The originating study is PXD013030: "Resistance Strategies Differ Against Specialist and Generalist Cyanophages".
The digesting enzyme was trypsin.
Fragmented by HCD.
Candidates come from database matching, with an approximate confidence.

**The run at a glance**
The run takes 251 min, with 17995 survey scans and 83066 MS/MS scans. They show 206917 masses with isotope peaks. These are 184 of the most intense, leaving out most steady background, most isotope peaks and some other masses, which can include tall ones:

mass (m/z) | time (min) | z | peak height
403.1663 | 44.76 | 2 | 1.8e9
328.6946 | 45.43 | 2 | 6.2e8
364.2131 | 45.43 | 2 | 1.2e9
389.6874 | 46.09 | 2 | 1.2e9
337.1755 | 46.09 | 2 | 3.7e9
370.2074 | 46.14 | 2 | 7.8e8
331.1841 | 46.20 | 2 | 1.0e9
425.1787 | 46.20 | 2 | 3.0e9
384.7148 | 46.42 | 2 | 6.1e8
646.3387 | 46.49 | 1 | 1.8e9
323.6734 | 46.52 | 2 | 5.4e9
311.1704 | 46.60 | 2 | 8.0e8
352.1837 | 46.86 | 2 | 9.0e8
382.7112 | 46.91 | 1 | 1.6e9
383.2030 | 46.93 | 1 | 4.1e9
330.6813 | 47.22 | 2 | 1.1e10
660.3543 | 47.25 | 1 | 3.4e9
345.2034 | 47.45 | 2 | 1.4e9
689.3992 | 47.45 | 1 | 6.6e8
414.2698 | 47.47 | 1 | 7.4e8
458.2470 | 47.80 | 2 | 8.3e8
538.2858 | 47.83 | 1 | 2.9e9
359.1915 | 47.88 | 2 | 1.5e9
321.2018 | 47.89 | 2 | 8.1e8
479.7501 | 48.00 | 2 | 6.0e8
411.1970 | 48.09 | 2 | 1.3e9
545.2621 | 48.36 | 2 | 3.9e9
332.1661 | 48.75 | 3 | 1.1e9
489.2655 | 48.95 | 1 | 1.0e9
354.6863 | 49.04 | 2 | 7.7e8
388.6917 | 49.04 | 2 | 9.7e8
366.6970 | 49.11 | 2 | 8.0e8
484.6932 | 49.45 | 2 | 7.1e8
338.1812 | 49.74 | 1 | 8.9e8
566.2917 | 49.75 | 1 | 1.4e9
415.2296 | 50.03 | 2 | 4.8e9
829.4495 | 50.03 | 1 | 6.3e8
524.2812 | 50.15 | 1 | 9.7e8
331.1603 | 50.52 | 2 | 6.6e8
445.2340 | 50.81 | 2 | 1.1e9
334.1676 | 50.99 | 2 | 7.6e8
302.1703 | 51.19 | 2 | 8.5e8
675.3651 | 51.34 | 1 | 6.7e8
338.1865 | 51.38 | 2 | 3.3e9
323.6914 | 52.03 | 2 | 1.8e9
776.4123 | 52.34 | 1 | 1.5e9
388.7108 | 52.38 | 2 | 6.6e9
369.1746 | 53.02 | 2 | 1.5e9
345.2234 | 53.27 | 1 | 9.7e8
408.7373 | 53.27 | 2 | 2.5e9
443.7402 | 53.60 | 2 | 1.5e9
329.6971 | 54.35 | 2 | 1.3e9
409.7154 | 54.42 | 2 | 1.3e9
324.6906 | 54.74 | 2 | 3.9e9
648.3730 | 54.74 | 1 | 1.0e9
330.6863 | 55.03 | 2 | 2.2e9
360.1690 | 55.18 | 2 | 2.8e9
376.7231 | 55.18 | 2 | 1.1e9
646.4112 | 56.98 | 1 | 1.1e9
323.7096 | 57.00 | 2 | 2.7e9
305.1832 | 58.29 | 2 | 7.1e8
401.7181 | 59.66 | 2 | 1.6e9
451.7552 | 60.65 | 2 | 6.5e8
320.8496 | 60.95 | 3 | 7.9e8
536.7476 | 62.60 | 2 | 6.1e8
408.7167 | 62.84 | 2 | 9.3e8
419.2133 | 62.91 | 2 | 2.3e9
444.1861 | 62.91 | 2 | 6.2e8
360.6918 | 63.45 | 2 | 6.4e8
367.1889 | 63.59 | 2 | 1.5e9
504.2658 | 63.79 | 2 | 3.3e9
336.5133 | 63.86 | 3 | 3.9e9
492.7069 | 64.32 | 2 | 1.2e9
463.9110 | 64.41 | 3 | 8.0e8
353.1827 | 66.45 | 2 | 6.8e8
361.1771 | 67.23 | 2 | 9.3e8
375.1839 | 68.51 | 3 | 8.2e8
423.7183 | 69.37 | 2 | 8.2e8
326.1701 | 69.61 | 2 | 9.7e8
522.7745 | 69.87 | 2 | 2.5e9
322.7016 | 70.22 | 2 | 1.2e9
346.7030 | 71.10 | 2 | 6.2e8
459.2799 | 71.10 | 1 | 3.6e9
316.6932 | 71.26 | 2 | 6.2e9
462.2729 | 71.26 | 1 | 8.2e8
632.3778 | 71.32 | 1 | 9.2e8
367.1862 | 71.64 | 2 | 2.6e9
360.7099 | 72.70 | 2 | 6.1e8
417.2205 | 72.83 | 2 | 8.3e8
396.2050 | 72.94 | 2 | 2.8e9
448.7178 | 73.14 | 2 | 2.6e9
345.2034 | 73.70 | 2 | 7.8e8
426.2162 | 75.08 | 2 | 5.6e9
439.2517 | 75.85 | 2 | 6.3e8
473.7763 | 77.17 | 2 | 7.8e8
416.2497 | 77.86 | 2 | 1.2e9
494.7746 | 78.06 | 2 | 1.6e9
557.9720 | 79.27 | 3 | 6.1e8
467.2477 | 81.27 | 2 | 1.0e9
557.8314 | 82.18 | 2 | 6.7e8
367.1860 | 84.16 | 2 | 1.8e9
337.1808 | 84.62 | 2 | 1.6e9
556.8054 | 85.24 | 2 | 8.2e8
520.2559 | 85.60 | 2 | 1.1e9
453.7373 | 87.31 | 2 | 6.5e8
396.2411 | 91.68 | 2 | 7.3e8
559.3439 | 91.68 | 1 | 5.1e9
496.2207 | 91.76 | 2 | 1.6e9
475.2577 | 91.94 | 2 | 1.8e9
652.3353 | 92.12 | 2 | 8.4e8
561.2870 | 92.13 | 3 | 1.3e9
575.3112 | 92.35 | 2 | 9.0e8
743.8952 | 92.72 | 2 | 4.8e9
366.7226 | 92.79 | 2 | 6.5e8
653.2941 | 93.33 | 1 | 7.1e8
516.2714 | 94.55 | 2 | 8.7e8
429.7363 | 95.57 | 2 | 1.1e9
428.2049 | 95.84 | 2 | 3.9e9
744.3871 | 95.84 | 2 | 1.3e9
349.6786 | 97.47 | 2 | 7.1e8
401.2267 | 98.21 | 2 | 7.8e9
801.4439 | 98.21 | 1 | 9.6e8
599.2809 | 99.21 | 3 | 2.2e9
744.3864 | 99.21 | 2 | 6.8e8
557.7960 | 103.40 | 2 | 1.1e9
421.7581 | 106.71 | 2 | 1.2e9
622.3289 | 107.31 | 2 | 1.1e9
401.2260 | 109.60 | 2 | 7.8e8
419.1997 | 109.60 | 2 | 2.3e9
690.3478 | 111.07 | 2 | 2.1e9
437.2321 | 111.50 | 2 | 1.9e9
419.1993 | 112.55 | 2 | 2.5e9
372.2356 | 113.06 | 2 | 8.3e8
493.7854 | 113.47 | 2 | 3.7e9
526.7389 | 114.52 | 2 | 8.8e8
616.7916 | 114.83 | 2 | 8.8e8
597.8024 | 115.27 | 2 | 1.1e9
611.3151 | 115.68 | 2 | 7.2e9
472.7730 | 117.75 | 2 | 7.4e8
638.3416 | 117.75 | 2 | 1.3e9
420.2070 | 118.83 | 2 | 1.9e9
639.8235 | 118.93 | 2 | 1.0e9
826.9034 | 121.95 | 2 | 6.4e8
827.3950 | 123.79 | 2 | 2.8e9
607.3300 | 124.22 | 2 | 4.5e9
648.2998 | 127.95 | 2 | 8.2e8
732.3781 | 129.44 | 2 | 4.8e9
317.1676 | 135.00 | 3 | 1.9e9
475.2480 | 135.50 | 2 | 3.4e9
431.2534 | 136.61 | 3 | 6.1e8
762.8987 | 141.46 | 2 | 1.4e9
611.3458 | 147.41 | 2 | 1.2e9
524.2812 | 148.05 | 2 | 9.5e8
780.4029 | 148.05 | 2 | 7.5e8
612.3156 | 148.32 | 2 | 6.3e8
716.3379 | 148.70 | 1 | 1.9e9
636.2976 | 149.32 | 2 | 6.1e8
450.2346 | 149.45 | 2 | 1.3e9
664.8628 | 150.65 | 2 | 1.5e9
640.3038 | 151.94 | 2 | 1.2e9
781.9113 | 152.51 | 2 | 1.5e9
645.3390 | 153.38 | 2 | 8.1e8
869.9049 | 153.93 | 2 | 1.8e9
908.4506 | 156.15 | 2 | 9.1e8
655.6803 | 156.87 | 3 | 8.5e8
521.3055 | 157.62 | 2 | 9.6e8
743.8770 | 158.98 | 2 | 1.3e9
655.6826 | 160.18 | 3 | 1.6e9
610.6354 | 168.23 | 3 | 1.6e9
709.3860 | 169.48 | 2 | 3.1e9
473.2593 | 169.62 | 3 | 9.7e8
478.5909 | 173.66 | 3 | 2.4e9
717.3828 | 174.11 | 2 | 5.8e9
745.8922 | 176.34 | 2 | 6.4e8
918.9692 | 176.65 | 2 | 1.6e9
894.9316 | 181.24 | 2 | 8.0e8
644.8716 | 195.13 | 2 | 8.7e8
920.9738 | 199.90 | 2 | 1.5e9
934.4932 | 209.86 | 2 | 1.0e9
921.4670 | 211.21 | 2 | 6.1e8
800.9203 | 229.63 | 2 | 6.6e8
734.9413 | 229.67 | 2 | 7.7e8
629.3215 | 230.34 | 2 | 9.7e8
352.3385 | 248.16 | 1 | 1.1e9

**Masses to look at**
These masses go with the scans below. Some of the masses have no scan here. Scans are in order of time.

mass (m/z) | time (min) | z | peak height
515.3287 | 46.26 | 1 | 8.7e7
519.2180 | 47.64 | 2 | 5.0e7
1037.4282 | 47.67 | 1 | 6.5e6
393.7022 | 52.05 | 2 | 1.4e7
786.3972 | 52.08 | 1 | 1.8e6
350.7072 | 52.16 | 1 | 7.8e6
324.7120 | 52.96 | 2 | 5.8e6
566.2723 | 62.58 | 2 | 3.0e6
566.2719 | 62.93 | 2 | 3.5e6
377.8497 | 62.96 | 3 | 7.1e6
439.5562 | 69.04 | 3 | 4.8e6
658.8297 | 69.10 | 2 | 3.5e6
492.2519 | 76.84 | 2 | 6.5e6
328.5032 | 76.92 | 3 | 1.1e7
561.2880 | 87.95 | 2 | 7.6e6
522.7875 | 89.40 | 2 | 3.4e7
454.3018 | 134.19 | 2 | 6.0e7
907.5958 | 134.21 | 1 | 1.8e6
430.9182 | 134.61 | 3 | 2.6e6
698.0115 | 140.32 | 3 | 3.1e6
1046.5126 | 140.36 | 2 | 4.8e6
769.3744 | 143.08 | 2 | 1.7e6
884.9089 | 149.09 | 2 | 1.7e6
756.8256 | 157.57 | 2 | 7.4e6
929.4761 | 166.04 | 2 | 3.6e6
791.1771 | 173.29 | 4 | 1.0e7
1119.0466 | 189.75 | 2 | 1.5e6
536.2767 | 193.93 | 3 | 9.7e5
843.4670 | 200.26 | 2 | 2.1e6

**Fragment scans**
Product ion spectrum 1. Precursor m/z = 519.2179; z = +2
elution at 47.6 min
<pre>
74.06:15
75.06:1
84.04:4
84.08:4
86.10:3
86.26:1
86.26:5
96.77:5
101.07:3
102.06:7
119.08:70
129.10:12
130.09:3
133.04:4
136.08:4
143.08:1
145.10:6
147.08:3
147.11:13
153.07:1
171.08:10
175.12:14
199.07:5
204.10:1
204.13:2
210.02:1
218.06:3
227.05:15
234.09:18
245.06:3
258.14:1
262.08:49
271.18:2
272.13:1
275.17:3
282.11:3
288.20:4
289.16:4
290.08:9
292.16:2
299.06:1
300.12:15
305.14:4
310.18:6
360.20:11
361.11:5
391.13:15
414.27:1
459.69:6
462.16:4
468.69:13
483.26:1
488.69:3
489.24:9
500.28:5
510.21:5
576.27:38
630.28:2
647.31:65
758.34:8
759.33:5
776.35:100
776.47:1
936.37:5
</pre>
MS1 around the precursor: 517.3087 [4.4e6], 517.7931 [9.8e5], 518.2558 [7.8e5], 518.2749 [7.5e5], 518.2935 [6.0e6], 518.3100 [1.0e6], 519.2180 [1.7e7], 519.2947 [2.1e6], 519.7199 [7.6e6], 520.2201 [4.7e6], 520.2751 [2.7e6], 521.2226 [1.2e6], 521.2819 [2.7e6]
Sequence: TC(cam)EASEANR
ID confidence: 99%
Identified fragments: 175.12 = y1 +R | 289.16 = y2 +N | 360.20 = y3 +A | 489.24 = y4 +E | 576.27 = y5 +S | 647.31 = y6 +A | 776.35 = y7 +E | 468.69 = y8(2+) +C(cam) | 262.08 = b2 +TC(cam) | 391.13 = b3 +E | 462.16 = b4 +A | 272.13 = y2-NH3 | 630.28 = y6-NH3 | 758.34 = y7-H2O | 759.33 = y7-NH3 | 459.69 = y8-H2O(2+) | 74.06 = a1 | 234.09 = a2 | 510.21 = parent-H2O(2+) | 290.08 = int(C(cam)E) | 361.11 = int(C(cam)EA) | 84.04 = E-H2O immonium | 102.06 = E immonium | 133.04 = C(cam) immonium

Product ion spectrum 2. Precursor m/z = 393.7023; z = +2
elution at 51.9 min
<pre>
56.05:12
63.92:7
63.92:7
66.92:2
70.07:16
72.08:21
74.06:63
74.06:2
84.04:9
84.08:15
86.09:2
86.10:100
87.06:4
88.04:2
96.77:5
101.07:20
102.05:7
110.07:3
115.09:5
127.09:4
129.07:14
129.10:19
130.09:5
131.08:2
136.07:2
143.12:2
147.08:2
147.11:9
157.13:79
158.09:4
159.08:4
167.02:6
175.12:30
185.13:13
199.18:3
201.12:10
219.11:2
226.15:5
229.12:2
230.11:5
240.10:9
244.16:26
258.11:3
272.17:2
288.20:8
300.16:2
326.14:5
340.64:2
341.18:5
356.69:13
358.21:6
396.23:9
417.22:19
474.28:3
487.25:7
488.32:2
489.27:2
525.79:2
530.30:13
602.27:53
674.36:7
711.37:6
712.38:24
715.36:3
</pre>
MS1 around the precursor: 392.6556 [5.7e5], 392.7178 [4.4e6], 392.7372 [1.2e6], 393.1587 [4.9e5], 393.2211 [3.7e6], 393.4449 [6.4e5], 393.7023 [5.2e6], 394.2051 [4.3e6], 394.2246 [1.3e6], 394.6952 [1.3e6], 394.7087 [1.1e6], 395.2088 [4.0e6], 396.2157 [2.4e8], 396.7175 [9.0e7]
Sequence: ALDENPK
ID confidence: 99%
Identified fragments: 147.11 = y1 +K | 244.16 = y2 +P | 358.21 = y3 +N | 487.25 = y4 +E | 602.27 = y5 +D | 715.36 = y6 +L | 185.13 = b2 +AL | 129.10 = y1-H2O | 130.09 = y1-NH3 | 226.15 = y2-H2O | 341.18 = y3-NH3 | 157.13 = a2 | 201.12 = int(LD-CO) | 229.12 = int(LD) | 70.07 = P immonium | 84.04 = E-H2O immonium | 84.08 = K-NH3 immonium | 86.10 = L/I immonium | 87.06 = N immonium | 88.04 = D immonium | 102.05 = E immonium

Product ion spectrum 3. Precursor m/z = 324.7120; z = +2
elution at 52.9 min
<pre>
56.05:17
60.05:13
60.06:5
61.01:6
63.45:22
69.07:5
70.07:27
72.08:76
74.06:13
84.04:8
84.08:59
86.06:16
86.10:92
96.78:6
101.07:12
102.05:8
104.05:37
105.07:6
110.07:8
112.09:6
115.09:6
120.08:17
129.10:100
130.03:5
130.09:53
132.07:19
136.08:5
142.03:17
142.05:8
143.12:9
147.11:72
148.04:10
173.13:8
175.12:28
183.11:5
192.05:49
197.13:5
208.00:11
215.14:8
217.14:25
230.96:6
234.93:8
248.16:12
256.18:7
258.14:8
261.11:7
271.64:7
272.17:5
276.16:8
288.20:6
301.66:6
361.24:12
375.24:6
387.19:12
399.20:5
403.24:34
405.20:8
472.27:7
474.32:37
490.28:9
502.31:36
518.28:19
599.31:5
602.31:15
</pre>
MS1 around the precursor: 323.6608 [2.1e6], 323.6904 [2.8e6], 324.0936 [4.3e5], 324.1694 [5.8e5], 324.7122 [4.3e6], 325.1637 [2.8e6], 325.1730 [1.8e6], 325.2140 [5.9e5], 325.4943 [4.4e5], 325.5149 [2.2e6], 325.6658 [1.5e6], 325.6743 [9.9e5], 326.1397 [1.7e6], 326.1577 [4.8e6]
Sequence: no reliable match

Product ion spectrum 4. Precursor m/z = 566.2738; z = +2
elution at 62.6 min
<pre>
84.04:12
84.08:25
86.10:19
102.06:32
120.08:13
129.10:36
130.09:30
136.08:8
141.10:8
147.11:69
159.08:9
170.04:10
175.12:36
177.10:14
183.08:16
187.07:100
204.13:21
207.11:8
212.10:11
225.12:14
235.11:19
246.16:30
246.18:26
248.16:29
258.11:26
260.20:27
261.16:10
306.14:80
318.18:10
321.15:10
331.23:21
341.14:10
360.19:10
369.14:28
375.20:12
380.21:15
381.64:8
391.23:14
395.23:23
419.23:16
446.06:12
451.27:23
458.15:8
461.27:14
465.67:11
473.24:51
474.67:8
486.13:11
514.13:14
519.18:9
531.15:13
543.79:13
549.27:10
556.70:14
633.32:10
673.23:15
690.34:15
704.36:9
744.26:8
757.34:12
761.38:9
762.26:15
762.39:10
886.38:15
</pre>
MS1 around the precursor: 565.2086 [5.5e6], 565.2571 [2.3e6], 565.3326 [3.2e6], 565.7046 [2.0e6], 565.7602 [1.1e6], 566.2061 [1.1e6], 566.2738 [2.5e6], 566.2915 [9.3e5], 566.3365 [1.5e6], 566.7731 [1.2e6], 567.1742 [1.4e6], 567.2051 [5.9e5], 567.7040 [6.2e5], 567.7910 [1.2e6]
Sequence: ADADRLDEAR
ID confidence: 98%
Identified fragments: 175.12 = y1 +R | 246.16 = y2 +A | 375.20 = y3 +E | 380.21 = y6(2+) +RLD | 473.24 = y8(2+) +AD | 187.07 = b2 +AD | 258.11 = b3 +A | 757.34 = b7 | 886.38 = b8 +E | 159.08 = a2 | 84.04 = E-H2O immonium | 86.10 = L/I immonium | 102.06 = E immonium

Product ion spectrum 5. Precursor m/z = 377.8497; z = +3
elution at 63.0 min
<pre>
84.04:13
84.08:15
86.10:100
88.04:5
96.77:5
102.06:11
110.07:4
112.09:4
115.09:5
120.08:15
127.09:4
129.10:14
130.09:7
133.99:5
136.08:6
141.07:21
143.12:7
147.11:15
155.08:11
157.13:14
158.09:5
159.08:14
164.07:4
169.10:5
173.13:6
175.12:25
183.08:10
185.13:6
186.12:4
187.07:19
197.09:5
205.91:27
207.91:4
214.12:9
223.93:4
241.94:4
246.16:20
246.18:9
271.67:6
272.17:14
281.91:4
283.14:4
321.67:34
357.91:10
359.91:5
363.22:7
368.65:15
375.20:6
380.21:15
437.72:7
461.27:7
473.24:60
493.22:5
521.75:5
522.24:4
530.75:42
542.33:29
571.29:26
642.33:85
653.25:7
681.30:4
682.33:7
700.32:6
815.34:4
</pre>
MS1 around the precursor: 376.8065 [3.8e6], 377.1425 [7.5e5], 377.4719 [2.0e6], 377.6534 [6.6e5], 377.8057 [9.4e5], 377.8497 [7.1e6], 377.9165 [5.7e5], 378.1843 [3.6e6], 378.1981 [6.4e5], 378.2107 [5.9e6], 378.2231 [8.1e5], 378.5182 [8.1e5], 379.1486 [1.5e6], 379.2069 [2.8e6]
Same neutral mass as scan 4, at another charge and at about the same time. Recurring here: scan 4's b2, y1, y2, y3, y6(2+) and y8(2+).
Sequence: ADADRLDEAR
ID confidence: 99%
Identified fragments: 175.12 = y1 +R | 246.16 = y2 +A | 375.20 = y3 +E | 380.21 = y6(2+) +RLD | 437.72 = y7(2+) +D | 473.24 = y8(2+) +A | 530.75 = y9(2+) +D | 187.07 = b2 +AD | 158.09 = y1-NH3 | 521.75 = y9-H2O(2+) | 522.24 = y9-NH3(2+) | 159.08 = a2 | 84.04 = E-H2O immonium | 86.10 = L/I immonium | 88.04 = D immonium | 102.06 = E immonium | 112.09 = R-NH3 immonium

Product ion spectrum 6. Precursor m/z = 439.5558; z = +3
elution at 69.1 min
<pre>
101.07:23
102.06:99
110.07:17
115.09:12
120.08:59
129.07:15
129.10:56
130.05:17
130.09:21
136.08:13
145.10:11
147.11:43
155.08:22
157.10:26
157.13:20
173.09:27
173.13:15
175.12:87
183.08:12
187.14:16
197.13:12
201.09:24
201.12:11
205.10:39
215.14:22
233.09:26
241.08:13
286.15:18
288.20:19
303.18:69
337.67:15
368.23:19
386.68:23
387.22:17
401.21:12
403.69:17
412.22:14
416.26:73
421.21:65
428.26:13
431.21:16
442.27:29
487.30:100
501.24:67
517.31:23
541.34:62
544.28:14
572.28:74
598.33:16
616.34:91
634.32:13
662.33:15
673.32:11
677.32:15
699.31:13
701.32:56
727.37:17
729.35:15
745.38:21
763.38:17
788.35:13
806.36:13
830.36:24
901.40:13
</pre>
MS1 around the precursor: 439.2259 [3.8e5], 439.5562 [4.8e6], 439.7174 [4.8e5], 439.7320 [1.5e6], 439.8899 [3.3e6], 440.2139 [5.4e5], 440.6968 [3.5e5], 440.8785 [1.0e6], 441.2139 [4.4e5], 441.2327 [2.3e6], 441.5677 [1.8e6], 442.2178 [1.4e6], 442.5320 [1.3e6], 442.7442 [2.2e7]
Sequence: GRGTEAEEAIQR
ID confidence: 99%
Identified fragments: 175.12 = y1 +R | 303.18 = y2 +Q | 416.26 = y3 +I | 487.30 = y4 +A | 616.34 = y5 +E | 745.38 = y6 +E | 501.24 = b5 | 572.28 = b6 +A | 701.32 = b7 +E | 830.36 = b8 +E | 901.40 = b9 +A | 286.15 = y2-NH3 | 598.33 = y5-H2O | 727.37 = y6-H2O | 544.28 = a6 | 101.07 = Q immonium | 102.06 = E immonium

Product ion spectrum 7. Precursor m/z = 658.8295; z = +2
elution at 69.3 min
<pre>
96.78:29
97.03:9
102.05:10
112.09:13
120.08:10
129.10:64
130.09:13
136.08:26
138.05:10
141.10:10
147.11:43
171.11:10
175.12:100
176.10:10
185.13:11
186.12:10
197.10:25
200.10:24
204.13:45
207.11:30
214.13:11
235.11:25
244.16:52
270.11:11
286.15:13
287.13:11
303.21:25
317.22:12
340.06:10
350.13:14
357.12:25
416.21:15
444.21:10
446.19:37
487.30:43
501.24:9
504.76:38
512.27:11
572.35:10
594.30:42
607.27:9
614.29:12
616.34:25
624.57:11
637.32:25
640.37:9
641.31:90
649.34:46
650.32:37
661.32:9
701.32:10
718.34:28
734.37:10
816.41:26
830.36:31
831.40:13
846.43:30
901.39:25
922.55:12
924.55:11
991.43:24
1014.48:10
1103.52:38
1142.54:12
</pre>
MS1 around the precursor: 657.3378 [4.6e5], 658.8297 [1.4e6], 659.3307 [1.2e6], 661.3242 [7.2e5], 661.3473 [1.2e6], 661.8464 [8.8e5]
The same neutral mass as scan 6, at another charge and at about the same time. Recurring here: scan 6's b5, b7, b8, b9, y1, y4 and y5.
Sequence: GRGTEAEEAIQR
ID confidence: 99%
Identified fragments: 175.12 = y1 +R | 487.30 = y4 +AIQ | 616.34 = y5 +E | 816.41 = y7 +AE | 1103.52 = y10 +GTE | 214.13 = b2 +GR | 501.24 = b5 +GTE | 701.32 = b7 +AE | 830.36 = b8 +E | 901.39 = b9 +A | 1014.48 = b10 +I | 1142.54 = b11 +Q | 286.15 = y2-NH3 | 197.10 = b2-NH3 | 650.32 = parent-NH3(2+) | 102.05 = E immonium | 112.09 = R-NH3 immonium

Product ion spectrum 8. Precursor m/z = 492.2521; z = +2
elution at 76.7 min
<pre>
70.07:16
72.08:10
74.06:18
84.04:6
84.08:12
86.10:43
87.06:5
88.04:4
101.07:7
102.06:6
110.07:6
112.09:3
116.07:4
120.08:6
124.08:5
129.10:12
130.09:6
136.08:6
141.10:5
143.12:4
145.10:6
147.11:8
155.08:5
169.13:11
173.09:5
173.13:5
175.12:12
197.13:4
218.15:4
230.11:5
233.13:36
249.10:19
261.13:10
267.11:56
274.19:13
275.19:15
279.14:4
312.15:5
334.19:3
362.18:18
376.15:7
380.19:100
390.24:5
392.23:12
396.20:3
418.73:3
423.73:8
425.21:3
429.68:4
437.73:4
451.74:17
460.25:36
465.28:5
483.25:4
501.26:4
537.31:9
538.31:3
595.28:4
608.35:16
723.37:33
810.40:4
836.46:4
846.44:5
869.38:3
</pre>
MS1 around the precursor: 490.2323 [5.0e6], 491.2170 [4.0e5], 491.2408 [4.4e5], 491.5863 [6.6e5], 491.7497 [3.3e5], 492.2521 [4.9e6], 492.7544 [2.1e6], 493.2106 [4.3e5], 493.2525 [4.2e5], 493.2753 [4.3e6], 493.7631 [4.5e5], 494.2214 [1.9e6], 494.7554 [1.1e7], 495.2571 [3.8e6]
Sequence: M(ox)LDAFSRK
ID confidence: 99%
Identified fragments: 147.11 = y1 +K | 390.24 = y3 +SR | 537.31 = y4 +F | 608.35 = y5 +A | 723.37 = y6 +D | 836.46 = y7 +L | 418.73 = y7(2+) | 261.13 = b2 +M(ox)L | 376.15 = b3 +D | 129.10 = y1-H2O | 130.09 = y1-NH3 | 197.13 = b2-CH4SO | 312.15 = b3-CH4SO | 233.13 = a2 | 460.25 = parent-CH4SO(2+) | 483.25 = parent-H2O(2+) | 84.08 = K-NH3 immonium | 86.10 = L/I immonium | 88.04 = D immonium | 112.09 = R-NH3 immonium | 120.08 = F immonium

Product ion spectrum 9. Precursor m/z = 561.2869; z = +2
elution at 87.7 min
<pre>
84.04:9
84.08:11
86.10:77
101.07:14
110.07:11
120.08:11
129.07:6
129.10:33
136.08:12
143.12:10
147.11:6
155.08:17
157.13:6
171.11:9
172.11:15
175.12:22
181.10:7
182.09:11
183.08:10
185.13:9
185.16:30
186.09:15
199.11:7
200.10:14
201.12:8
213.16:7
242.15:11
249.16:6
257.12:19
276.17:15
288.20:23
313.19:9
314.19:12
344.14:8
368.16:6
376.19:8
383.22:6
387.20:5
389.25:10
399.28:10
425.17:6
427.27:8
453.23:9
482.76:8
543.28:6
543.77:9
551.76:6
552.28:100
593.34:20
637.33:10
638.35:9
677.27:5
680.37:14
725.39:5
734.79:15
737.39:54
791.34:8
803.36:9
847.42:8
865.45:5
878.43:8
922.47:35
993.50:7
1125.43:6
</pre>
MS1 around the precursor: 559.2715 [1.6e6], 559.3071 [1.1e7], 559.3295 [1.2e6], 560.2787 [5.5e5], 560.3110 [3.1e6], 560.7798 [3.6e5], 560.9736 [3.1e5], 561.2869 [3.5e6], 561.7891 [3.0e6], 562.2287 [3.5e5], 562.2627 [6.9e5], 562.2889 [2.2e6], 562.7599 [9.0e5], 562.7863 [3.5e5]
Sequence: QAGQGSGFITR
ID confidence: 99%
Identified fragments: 175.12 = y1 +R | 276.17 = y2 +T | 389.25 = y3 +I | 593.34 = y5 +GF | 680.37 = y6 +S | 737.39 = y7 +G | 865.45 = y8 +Q | 922.47 = y9 +G | 993.50 = y10 +A | 200.10 = b2 +QA | 257.12 = b3 +G | 453.23 = y9-NH3(2+) | 182.09 = b2-H2O | 183.08 = b2-NH3 | 368.16 = b4-NH3 | 425.17 = b5-NH3 | 101.07 = a1 | 172.11 = a2 | 552.28 = parent-H2O(2+) | 129.07 = int(AG) | 186.09 = int(GQ) | 84.04 = Q-NH3 immonium | 86.10 = L/I immonium | 120.08 = F immonium

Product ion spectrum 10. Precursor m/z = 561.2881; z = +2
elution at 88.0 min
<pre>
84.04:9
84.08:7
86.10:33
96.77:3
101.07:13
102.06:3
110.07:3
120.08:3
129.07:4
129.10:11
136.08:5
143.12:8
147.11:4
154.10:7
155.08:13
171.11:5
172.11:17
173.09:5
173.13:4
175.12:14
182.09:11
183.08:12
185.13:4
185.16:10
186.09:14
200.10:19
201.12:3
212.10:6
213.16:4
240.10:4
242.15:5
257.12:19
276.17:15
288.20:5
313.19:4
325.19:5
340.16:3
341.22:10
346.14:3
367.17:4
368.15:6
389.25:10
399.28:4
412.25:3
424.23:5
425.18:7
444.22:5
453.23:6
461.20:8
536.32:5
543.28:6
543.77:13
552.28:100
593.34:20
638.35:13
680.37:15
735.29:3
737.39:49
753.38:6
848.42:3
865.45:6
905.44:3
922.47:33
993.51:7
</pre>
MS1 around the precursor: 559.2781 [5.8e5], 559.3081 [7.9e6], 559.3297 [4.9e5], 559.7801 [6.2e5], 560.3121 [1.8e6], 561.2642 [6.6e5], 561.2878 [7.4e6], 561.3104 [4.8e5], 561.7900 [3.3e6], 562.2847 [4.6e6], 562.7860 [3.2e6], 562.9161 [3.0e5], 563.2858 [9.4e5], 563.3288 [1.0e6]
The same precursor as scan 9 and at about the same time. Shared peaks include scan 9's y2, y3, y5, y6, y7, y8, y9 and y10.
Sequence: QAGQGSGFITR
ID confidence: 99%
Identified fragments: 175.12 = y1 +R | 276.17 = y2 +T | 389.25 = y3 +I | 536.32 = y4 +F | 593.34 = y5 +G | 680.37 = y6 +S | 737.39 = y7 +G | 865.45 = y8 +Q | 922.47 = y9 +G | 993.51 = y10 +A | 200.10 = b2 +QA | 257.12 = b3 +G | 848.42 = y8-NH3 | 424.23 = y8-H2O(2+) | 905.44 = y9-NH3 | 453.23 = y9-NH3(2+) | 182.09 = b2-H2O | 183.08 = b2-NH3 | 240.10 = b3-NH3 | 367.17 = b4-H2O | 368.15 = b4-NH3 | 425.18 = b5-NH3 | 101.07 = a1 | 172.11 = a2 | 552.28 = parent-H2O(2+) | 129.07 = int(AG) | 186.09 = int(GQ) | 84.04 = Q-NH3 immonium | 86.10 = L/I immonium | 120.08 = F immonium

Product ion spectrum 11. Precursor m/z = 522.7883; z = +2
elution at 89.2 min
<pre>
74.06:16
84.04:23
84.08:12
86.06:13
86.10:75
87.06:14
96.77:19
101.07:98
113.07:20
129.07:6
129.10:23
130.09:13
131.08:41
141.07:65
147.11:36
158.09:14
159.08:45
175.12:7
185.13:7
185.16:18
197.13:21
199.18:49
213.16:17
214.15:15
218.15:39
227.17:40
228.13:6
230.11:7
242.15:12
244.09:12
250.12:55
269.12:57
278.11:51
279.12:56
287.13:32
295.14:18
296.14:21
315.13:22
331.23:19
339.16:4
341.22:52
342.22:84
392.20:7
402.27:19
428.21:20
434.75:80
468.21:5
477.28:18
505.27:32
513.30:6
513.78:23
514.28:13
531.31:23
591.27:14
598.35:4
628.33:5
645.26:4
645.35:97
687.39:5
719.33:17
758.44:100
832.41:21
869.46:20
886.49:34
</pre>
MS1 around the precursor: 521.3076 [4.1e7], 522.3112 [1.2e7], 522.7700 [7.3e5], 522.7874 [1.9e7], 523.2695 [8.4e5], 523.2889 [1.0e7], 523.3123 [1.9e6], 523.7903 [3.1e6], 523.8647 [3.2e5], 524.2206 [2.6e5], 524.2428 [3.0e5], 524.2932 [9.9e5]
Sequence: GTQINEALAK
ID confidence: 99%
Identified fragments: 147.11 = y1 +K | 218.15 = y2 +A | 331.23 = y3 +L | 402.27 = y4 +A | 531.31 = y5 +E | 645.35 = y6 +N | 758.44 = y7 +I | 886.49 = y8 +Q | 159.08 = b2 +GT | 287.13 = b3 +Q | 129.10 = y1-H2O | 130.09 = y1-NH3 | 513.30 = y5-H2O | 628.33 = y6-NH3 | 434.75 = y8-H2O(2+) | 141.07 = b2-H2O | 269.12 = b3-H2O | 131.08 = a2 | 513.78 = parent-H2O(2+) | 514.28 = parent-NH3(2+) | 185.13 = int(AL) | 214.15 = int(QI-CO) | 228.13 = int(IN) | 230.11 = int(TQ) | 242.15 = int(QI) | 244.09 = int(NE) | 315.13 = int(NEA) | 428.21 = int(INEA) | 74.06 = T immonium | 84.04 = E-H2O immonium | 84.08 = K-NH3 immonium | 86.10 = L/I immonium | 87.06 = N immonium | 101.07 = Q immonium

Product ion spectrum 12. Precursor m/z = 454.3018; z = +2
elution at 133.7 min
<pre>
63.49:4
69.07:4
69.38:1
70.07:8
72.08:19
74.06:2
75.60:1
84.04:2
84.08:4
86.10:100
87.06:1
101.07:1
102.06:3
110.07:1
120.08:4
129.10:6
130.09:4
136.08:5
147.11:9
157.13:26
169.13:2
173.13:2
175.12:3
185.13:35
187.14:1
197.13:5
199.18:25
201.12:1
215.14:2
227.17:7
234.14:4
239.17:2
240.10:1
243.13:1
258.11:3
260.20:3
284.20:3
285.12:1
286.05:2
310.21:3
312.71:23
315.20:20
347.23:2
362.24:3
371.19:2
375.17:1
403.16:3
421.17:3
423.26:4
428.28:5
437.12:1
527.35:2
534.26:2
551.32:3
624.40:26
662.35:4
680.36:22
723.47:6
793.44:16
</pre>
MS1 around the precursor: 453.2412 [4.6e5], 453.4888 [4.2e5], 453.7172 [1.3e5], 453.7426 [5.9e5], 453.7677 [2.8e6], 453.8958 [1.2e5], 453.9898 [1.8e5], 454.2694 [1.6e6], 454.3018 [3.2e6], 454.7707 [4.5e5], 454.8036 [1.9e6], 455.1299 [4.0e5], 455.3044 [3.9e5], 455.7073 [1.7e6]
Sequence: AIVPVLPAK
ID confidence: 99%
Identified fragments: 147.11 = y1 +K | 315.20 = y3 +PA | 428.28 = y4 +L | 527.35 = y5 +V | 624.40 = y6 +P | 312.71 = y6(2+) | 723.47 = y7 +V | 362.24 = y7(2+) | 185.13 = b2 +AI | 284.20 = b3 +V | 129.10 = y1-H2O | 130.09 = y1-NH3 | 201.12 = y2-NH3 | 157.13 = a2 | 169.13 = int(VP-CO) | 197.13 = int(VP) | 310.21 = int(IVP) | 70.07 = P immonium | 72.08 = V immonium | 84.08 = K-NH3 immonium | 86.10 = L/I immonium

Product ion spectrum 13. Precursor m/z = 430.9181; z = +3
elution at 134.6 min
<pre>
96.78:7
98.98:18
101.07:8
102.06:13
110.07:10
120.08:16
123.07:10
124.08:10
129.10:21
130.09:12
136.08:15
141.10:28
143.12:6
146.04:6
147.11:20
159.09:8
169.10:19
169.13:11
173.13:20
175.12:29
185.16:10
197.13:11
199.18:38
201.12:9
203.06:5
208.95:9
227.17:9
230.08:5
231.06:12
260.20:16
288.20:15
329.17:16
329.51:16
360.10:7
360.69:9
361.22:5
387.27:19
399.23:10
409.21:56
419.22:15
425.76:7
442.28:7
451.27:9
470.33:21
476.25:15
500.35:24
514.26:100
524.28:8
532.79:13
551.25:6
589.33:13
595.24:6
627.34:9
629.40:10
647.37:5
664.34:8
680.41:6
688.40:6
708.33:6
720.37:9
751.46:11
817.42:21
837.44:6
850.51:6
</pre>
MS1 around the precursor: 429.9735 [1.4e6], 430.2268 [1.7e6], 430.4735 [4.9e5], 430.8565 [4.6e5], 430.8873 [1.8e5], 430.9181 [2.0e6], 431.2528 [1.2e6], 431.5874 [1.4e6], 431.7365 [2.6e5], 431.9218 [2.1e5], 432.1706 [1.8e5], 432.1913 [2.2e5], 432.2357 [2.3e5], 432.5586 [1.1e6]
Sequence: LLINHDDPILK
ID confidence: 99%
Identified fragments: 147.11 = y1 +K | 260.20 = y2 +L | 470.33 = y4 +PI | 837.44 = y7 +HDD | 419.22 = y7(2+) | 476.25 = y8(2+) +N | 532.79 = y9(2+) +I | 589.33 = y10(2+) +L | 227.17 = b2 +LL | 129.10 = y1-H2O | 130.09 = y1-NH3 | 524.28 = y9-NH3(2+) | 199.18 = a2 | 110.07 = H immonium

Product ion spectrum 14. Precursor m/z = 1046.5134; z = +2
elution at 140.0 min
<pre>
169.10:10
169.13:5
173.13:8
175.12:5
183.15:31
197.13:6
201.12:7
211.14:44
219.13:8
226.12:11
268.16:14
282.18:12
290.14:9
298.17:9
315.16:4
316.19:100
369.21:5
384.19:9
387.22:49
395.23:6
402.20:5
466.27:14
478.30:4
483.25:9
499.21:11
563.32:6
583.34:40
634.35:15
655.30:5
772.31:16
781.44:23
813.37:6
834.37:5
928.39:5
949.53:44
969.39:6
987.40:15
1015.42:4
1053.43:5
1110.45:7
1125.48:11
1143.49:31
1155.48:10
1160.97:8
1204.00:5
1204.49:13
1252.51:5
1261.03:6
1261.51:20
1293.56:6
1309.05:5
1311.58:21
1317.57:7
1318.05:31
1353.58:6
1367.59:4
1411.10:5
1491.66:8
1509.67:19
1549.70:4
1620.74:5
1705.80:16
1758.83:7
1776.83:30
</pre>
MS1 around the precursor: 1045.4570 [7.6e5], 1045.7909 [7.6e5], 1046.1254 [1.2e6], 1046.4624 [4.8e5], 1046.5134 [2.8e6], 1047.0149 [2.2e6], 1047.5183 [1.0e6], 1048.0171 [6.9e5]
Sequence: GVPQSGESADSQPAPTPVAPLS
ID confidence: 90%
Identified fragments: 219.13 = y2 +LS | 316.19 = y3 +P | 387.22 = y4 +A | 583.34 = y6 +PV | 781.44 = y8 +PT | 949.53 = y10 +PA | 655.30 = b7 | 813.37 = b9 +SA | 928.39 = b10 +D | 1015.42 = b11 +S | 1143.49 = b12 +Q | 1311.58 = b14 +PA | 1509.67 = b16 +PT | 1705.80 = b18 +PV | 1776.83 = b19 +A | 201.12 = y2-H2O | 298.17 = y3-H2O | 369.21 = y4-H2O | 1125.48 = b12-H2O | 1293.56 = b14-H2O | 1491.66 = b16-H2O | 1758.83 = b19-H2O | 169.10 = int(PA) | 169.13 = int(VP-CO) | 183.15 = int(PL-CO) | 197.13 = int(VP) | 211.14 = int(PL) | 226.12 = int(PQ) | 268.16 = int(PVA) | 282.18 = int(APL) | 384.19 = int(SQPA) | 395.23 = int(PTPV) | 466.27 = int(PTPVA) | 478.30 = int(PVAPL) | 499.21 = int(PQSGE) | 563.32 = int(PAPTPV)

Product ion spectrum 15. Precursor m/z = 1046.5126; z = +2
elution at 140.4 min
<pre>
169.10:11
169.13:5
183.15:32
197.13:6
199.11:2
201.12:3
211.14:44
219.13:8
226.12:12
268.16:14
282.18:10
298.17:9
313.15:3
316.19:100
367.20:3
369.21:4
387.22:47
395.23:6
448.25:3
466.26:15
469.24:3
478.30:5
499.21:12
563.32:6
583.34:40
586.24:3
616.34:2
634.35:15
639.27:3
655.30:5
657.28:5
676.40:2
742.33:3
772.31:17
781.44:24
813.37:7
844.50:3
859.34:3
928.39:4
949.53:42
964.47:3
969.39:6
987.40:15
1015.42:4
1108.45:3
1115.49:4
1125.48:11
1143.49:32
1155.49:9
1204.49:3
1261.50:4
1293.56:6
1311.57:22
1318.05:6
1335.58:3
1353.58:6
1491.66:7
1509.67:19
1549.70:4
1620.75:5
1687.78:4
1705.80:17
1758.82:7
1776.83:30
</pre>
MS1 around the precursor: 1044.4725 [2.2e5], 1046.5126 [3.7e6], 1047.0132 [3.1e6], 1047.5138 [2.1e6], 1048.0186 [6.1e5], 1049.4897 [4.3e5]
Same precursor as scan 14 and at about the same time. The peaks in common include that scan's b18, b19, y2, y3, y4, y6, y8 and y10.
Sequence: GVPQSGESADSQPAPTPVAPLS
ID confidence: 99%
Identified fragments: 219.13 = y2 +LS | 316.19 = y3 +P | 387.22 = y4 +A | 583.34 = y6 +PV | 781.44 = y8 +PT | 949.53 = y10 +PA | 469.24 = b5 | 655.30 = b7 +GE | 742.33 = b8 +S | 813.37 = b9 +A | 928.39 = b10 +D | 1015.42 = b11 +S | 1143.49 = b12 +Q | 1311.57 = b14 +PA | 1509.67 = b16 +PT | 1705.80 = b18 +PV | 1776.83 = b19 +A | 201.12 = y2-H2O | 298.17 = y3-H2O | 369.21 = y4-H2O | 1125.48 = b12-H2O | 1293.56 = b14-H2O | 1491.66 = b16-H2O | 1687.78 = b18-H2O | 1758.82 = b19-H2O | 1115.49 = a12 | 169.10 = int(PA) | 169.13 = int(VP-CO) | 183.15 = int(PL-CO) | 197.13 = int(VP) | 199.11 = int(PT) | 211.14 = int(PL) | 226.12 = int(PQ) | 268.16 = int(PVA) | 282.18 = int(APL) | 313.15 = int(PQS) | 367.20 = int(PAPT) | 395.23 = int(PTPV) | 466.26 = int(PTPVA) | 478.30 = int(PVAPL) | 499.21 = int(PQSGE) | 563.32 = int(PAPTPV) | 586.24 = int(PQSGES)

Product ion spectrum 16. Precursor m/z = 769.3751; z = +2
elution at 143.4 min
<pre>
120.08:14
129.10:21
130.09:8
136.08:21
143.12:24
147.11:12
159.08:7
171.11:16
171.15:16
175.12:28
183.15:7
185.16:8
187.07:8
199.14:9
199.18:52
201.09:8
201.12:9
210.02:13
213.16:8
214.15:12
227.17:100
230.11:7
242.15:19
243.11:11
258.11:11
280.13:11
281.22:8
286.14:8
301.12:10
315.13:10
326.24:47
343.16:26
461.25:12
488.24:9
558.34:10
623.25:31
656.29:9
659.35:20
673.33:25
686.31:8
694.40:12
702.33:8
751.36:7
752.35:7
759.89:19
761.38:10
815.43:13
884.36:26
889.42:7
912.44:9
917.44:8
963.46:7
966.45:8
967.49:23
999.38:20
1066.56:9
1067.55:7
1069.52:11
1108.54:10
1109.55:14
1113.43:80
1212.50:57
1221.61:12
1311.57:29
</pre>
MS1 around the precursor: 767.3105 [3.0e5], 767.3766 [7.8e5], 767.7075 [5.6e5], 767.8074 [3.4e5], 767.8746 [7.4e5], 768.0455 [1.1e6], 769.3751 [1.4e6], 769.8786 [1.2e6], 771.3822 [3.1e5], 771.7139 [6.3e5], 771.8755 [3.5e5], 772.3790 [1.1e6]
Sequence: ILVVNDNFGC(cam)GSSR
ID confidence: 99%
Identified fragments: 175.12 = y1 +R | 623.25 = y6 | 884.36 = y8 +NF | 999.38 = y9 +D | 1113.43 = y10 +N | 1212.50 = y11 +V | 1311.57 = y12 +V | 656.29 = y12(2+) | 227.17 = b2 +IL | 326.24 = b3 +V | 199.18 = a2 | 171.15 = int(VV-CO) | 185.16 = int(LV-CO) | 199.14 = int(VV) | 213.16 = int(LV) | 120.08 = F immonium

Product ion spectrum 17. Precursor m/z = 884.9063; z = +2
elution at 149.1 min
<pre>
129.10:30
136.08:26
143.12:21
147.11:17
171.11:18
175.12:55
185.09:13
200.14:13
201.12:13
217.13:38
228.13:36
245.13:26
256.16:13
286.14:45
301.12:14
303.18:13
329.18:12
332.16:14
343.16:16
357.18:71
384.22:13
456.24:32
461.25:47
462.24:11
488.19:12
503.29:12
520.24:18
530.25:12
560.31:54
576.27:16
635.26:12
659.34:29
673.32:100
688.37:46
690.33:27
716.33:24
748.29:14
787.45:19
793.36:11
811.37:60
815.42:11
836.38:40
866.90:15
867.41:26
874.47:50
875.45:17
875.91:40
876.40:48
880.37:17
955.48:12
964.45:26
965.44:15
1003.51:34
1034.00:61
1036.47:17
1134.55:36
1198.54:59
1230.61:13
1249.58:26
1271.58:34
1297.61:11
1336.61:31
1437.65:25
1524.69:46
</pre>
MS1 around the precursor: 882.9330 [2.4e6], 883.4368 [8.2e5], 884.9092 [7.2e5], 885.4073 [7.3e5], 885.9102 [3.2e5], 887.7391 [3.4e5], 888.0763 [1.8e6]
Sequence: FPSTSDMESVQGSIQR
ID confidence: 75%
Not ruled out: another sequence or form, 25%
Identified fragments: 175.12 = y1 +R | 303.18 = y2 +Q | 503.29 = y4 +SI | 560.31 = y5 +G | 688.37 = y6 +Q | 787.45 = y7 +V | 874.47 = y8 +S | 1003.51 = y9 +E | 1134.55 = y10 +M | 1249.58 = y11 +D | 1336.61 = y12 +S | 1437.65 = y13 +T | 1524.69 = y14 +S | 811.37 = y15(2+) +P | 245.13 = b2 +FP | 332.16 = b3 +S | 520.24 = b5 +TS | 635.26 = b6 +D | 748.29 = b7-H2O | 217.13 = a2 | 875.91 = parent-H2O(2+) | 876.40 = parent-NH3(2+) | 185.09 = int(PS) | 200.14 = int(VQ-CO) | 201.12 = int(SI) | 228.13 = int(VQ) | 286.14 = int(PST) | 329.18 = int(SIQ) | 488.19 = int(PSTSD)

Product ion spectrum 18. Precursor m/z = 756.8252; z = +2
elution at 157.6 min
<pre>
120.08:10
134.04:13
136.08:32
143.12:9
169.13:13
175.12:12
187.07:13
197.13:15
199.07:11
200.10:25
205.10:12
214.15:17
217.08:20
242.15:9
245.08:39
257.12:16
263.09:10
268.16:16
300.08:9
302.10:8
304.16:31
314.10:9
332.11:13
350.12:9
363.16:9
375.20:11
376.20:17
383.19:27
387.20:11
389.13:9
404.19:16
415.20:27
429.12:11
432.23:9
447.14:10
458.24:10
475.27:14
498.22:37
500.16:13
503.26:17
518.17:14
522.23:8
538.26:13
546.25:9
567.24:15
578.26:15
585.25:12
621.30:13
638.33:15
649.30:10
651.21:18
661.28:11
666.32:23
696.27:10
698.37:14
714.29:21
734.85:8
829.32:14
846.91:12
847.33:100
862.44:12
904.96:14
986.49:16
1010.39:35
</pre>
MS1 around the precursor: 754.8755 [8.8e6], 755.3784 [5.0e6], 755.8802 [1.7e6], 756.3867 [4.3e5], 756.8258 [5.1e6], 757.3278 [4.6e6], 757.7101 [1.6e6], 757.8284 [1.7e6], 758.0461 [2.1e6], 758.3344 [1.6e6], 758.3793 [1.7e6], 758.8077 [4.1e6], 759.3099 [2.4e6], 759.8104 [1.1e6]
Sequence: AQGFVYPVADDSED
ID confidence: 99%
Identified fragments: 134.04 = y1 +D | 263.09 = y2 +E | 350.12 = y3 +S | 651.21 = y6 +ADD | 847.33 = y8 +PV | 1010.39 = y9 +Y | 200.10 = b2 +AQ | 257.12 = b3 +G | 404.19 = b4 +F | 503.26 = b5 +V | 666.32 = b6 +Y | 862.44 = b8 +PV | 245.08 = y2-H2O | 332.11 = y3-H2O | 447.14 = y4-H2O | 829.32 = y8-H2O | 649.30 = b6-NH3 | 376.20 = a4 | 475.27 = a5 | 638.33 = a6 | 268.16 = int(PVA) | 302.10 = int(ADD) | 304.16 = int(GFV) | 383.19 = int(PVAD) | 389.13 = int(ADDS) | 432.23 = int(QGFV) | 498.22 = int(PVADD) | 585.25 = int(PVADDS) | 120.08 = F immonium | 136.08 = Y immonium

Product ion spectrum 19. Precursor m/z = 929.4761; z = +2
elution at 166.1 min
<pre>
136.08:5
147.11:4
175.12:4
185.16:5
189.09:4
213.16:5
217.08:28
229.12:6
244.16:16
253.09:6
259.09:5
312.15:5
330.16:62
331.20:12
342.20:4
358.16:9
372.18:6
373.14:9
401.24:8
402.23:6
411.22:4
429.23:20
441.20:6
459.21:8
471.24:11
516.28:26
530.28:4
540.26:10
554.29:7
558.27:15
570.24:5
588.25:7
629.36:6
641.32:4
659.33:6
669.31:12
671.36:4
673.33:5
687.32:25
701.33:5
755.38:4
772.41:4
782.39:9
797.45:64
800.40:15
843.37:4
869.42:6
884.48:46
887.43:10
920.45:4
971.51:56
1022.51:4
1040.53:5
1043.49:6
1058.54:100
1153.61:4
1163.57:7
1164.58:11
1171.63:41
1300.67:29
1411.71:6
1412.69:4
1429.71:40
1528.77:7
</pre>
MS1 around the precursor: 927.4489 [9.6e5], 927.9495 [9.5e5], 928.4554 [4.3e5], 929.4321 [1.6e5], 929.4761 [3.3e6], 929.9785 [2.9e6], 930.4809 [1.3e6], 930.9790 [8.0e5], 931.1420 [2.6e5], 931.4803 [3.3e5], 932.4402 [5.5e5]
Sequence: not identified

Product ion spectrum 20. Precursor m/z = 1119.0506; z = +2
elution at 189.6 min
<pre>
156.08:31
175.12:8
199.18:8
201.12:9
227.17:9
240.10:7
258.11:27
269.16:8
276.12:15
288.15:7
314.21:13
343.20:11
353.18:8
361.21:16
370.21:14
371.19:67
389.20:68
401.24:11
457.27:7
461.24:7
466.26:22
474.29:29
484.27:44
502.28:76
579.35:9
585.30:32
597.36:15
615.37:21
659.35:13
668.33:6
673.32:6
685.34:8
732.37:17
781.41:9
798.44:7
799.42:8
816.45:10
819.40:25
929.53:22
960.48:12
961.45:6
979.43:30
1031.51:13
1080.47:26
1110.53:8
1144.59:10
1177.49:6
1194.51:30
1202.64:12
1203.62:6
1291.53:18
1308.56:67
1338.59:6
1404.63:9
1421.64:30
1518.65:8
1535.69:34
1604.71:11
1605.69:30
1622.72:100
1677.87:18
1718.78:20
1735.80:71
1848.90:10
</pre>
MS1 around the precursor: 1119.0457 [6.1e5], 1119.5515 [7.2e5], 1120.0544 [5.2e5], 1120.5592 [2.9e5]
Sequence: TSSLIISNLNNTC(cam)SFTNTIH
ID confidence: 99%
Identified fragments: 156.08 = y1 +H | 269.16 = y2 +I | 370.21 = y3 +T | 585.30 = y5 +TN | 732.37 = y6 +F | 819.40 = y7 +S | 979.43 = y8 +C(cam) | 1080.47 = y9 +T | 1194.51 = y10 +N | 1308.56 = y11 +N | 1421.64 = y12 +L | 1535.69 = y13 +N | 1622.72 = y14 +S | 1735.80 = y15 +I | 1848.90 = y16 +I | 276.12 = b3 +TSS | 389.20 = b4 +L | 502.28 = b5 +I | 615.37 = b6 +I | 816.45 = b8 +SN | 929.53 = b9 +L | 1177.49 = y10-NH3 | 1291.53 = y11-NH3 | 1404.63 = y12-NH3 | 1518.65 = y13-NH3 | 1604.71 = y14-H2O | 1605.69 = y14-NH3 | 1718.78 = y15-NH3 | 258.11 = b3-H2O | 371.19 = b4-H2O | 484.27 = b5-H2O | 597.36 = b6-H2O | 799.42 = b8-NH3 | 361.21 = a4 | 474.29 = a5 | 1110.53 = parent-NH3(2+) | 199.18 = int(LI-CO) | 201.12 = int(SL) | 227.17 = int(LI) | 288.15 = int(SSL) | 314.21 = int(SLI) | 401.24 = int(SSLI)

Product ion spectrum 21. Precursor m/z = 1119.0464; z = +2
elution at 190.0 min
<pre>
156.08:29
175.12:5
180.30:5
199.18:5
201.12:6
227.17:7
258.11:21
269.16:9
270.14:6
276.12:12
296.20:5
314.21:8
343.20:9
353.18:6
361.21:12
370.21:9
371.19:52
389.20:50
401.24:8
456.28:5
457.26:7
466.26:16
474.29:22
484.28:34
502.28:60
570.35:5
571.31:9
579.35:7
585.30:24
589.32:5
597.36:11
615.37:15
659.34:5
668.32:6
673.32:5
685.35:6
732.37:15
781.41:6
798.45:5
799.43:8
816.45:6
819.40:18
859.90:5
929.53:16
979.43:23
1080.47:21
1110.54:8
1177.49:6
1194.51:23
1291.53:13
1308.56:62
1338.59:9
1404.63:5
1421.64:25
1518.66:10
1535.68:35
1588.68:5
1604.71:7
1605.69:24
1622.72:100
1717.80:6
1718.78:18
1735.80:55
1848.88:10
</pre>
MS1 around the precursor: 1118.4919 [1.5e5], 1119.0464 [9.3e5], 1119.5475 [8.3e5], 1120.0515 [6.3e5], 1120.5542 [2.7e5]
Same precursor as scan 20 and at about the same time. Recurring here: scan 20's y9, y10, y11, y12, y13, y14, y15 and y16.
Sequence: TSSLIISNLNNTC(cam)SFTNTIH
ID confidence: 99%
Identified fragments: 156.08 = y1 +H | 269.16 = y2 +I | 370.21 = y3 +T | 585.30 = y5 +TN | 732.37 = y6 +F | 819.40 = y7 +S | 979.43 = y8 +C(cam) | 1080.47 = y9 +T | 1194.51 = y10 +N | 1308.56 = y11 +N | 1421.64 = y12 +L | 1535.68 = y13 +N | 1622.72 = y14 +S | 1735.80 = y15 +I | 1848.88 = y16 +I | 276.12 = b3 +TSS | 389.20 = b4 +L | 502.28 = b5 +I | 615.37 = b6 +I | 816.45 = b8 +SN | 929.53 = b9 +L | 1177.49 = y10-NH3 | 1291.53 = y11-NH3 | 1518.66 = y13-NH3 | 1604.71 = y14-H2O | 1605.69 = y14-NH3 | 1717.80 = y15-H2O | 1718.78 = y15-NH3 | 859.90 = y15-NH3(2+) | 258.11 = b3-H2O | 371.19 = b4-H2O | 484.28 = b5-H2O | 597.36 = b6-H2O | 361.21 = a4 | 474.29 = a5 | 1110.54 = parent-NH3(2+) | 199.18 = int(LI-CO) | 201.12 = int(SL) | 227.17 = int(LI) | 296.20 = int(SLI-H2O) | 314.21 = int(SLI) | 401.24 = int(SSLI)

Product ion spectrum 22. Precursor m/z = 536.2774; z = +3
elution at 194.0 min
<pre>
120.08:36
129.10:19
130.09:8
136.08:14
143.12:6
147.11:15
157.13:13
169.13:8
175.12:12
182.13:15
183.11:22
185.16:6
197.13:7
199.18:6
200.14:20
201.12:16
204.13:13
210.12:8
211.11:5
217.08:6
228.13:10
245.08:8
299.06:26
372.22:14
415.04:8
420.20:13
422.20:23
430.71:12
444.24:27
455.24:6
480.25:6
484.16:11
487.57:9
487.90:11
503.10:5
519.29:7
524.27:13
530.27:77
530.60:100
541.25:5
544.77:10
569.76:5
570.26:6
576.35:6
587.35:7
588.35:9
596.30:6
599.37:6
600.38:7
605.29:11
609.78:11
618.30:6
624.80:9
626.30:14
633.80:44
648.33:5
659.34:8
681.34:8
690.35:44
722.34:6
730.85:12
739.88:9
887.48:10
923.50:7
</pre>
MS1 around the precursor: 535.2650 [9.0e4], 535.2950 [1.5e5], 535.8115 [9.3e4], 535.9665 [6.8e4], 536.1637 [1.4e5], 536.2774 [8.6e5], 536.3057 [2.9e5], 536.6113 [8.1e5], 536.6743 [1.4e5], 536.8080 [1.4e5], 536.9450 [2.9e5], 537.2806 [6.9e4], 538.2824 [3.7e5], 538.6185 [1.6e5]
Sequence: QVIGPVLDVEFPAGK + a potassium ion in place of a proton (+37.956 Da) (site open)
ID confidence: 90%
Identified fragments: 147.11 = y1 +K | 204.13 = y2 +G | 372.22 = y4 +PA | 519.29 = y5 +F | 648.33 = y6 +E | 605.29 = y11(2+) | 633.80 = y12(2+) +G | 690.35 = y13(2+) +I | 739.88 = y14(2+) +V | 228.13 = b2 +QV | 129.10 = y1-H2O | 130.09 = y1-NH3 | 596.30 = y11-H2O(2+) | 624.80 = y12-H2O(2+) | 681.34 = y13-H2O(2+) | 210.12 = b2-H2O | 211.11 = b2-NH3 | 576.35 = b6-H2O | 200.14 = a2 | 530.27 = parent-H2O(3+) | 530.60 = parent-NH3(3+) | 169.13 = int(PV-CO) | 197.13 = int(PV) | 120.08 = F immonium

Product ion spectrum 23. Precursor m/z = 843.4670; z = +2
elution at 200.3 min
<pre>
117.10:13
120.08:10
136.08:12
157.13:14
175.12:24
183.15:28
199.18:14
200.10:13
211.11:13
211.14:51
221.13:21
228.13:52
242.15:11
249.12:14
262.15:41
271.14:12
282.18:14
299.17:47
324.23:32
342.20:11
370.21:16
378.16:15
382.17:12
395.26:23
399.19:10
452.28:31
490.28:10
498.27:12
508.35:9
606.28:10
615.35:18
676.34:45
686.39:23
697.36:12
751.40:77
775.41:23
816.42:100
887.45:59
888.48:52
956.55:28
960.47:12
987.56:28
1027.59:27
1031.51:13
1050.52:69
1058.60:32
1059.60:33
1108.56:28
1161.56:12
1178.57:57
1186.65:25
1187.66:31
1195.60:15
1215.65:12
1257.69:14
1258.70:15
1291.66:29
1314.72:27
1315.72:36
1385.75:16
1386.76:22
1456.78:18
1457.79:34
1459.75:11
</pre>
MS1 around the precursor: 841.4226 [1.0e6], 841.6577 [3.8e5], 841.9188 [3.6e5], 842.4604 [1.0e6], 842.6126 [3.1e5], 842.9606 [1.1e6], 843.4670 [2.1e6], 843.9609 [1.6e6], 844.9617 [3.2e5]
Sequence: VQAAGAQAVLVGEALMR via the M+2 peak
ID confidence: 99%
Identified fragments: 175.12 = y1 +R | 490.28 = y4 +ALM | 676.34 = y6 +GE | 775.41 = y7 +V | 987.56 = y9 +VL | 1058.60 = y10 +A | 1186.65 = y11 +Q | 1257.69 = y12 +A | 1314.72 = y13 +G | 1385.75 = y14 +A | 1456.78 = y15 +A | 228.13 = b2 +VQ | 299.17 = b3 +A | 370.21 = b4 +A | 498.27 = b6 +GA | 697.36 = b8 +QA | 211.11 = b2-NH3 | 200.10 = int(AAG) | 271.14 = int(QAA) | 1059.60 = y10+i | 1187.66 = y11+i | 1258.70 = y12+i | 1315.72 = y13+i | 1386.76 = y14+i | 1457.79 = y15+i

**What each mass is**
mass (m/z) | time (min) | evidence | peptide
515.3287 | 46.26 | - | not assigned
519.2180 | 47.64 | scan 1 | TC(cam)EASEANR
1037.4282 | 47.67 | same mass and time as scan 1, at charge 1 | TC(cam)EASEANR
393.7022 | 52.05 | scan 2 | ALDENPK
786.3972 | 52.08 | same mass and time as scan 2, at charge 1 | ALDENPK
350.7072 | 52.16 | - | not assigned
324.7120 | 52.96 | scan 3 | not assigned
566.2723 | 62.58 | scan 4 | ADADRLDEAR
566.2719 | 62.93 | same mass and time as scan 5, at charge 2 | ADADRLDEAR
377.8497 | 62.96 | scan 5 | ADADRLDEAR
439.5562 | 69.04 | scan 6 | GRGTEAEEAIQR
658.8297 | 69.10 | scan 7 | GRGTEAEEAIQR
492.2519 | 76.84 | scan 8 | M(ox)LDAFSRK
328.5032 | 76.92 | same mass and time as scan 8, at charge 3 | M(ox)LDAFSRK
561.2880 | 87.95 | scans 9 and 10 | QAGQGSGFITR
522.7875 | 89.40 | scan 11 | GTQINEALAK
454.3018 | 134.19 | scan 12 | AIVPVLPAK
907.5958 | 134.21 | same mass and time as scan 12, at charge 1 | AIVPVLPAK
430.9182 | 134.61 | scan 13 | LLINHDDPILK
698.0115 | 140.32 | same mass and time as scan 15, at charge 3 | GVPQSGESADSQPAPTPVAPLS
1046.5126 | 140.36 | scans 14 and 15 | GVPQSGESADSQPAPTPVAPLS
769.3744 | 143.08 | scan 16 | ILVVNDNFGC(cam)GSSR
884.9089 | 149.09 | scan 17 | FPSTSDMESVQGSIQR (uncertain)
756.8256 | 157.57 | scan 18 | AQGFVYPVADDSED
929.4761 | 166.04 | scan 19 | not assigned
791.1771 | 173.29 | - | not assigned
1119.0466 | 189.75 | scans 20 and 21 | TSSLIISNLNNTC(cam)SFTNTIH
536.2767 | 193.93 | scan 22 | QVIGPVLDVEFPAGK and a potassium ion in place of a proton (+37.956 Da), position not fixed by the fragments
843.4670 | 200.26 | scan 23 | VQAAGAQAVLVGEALMR via the M+2 peak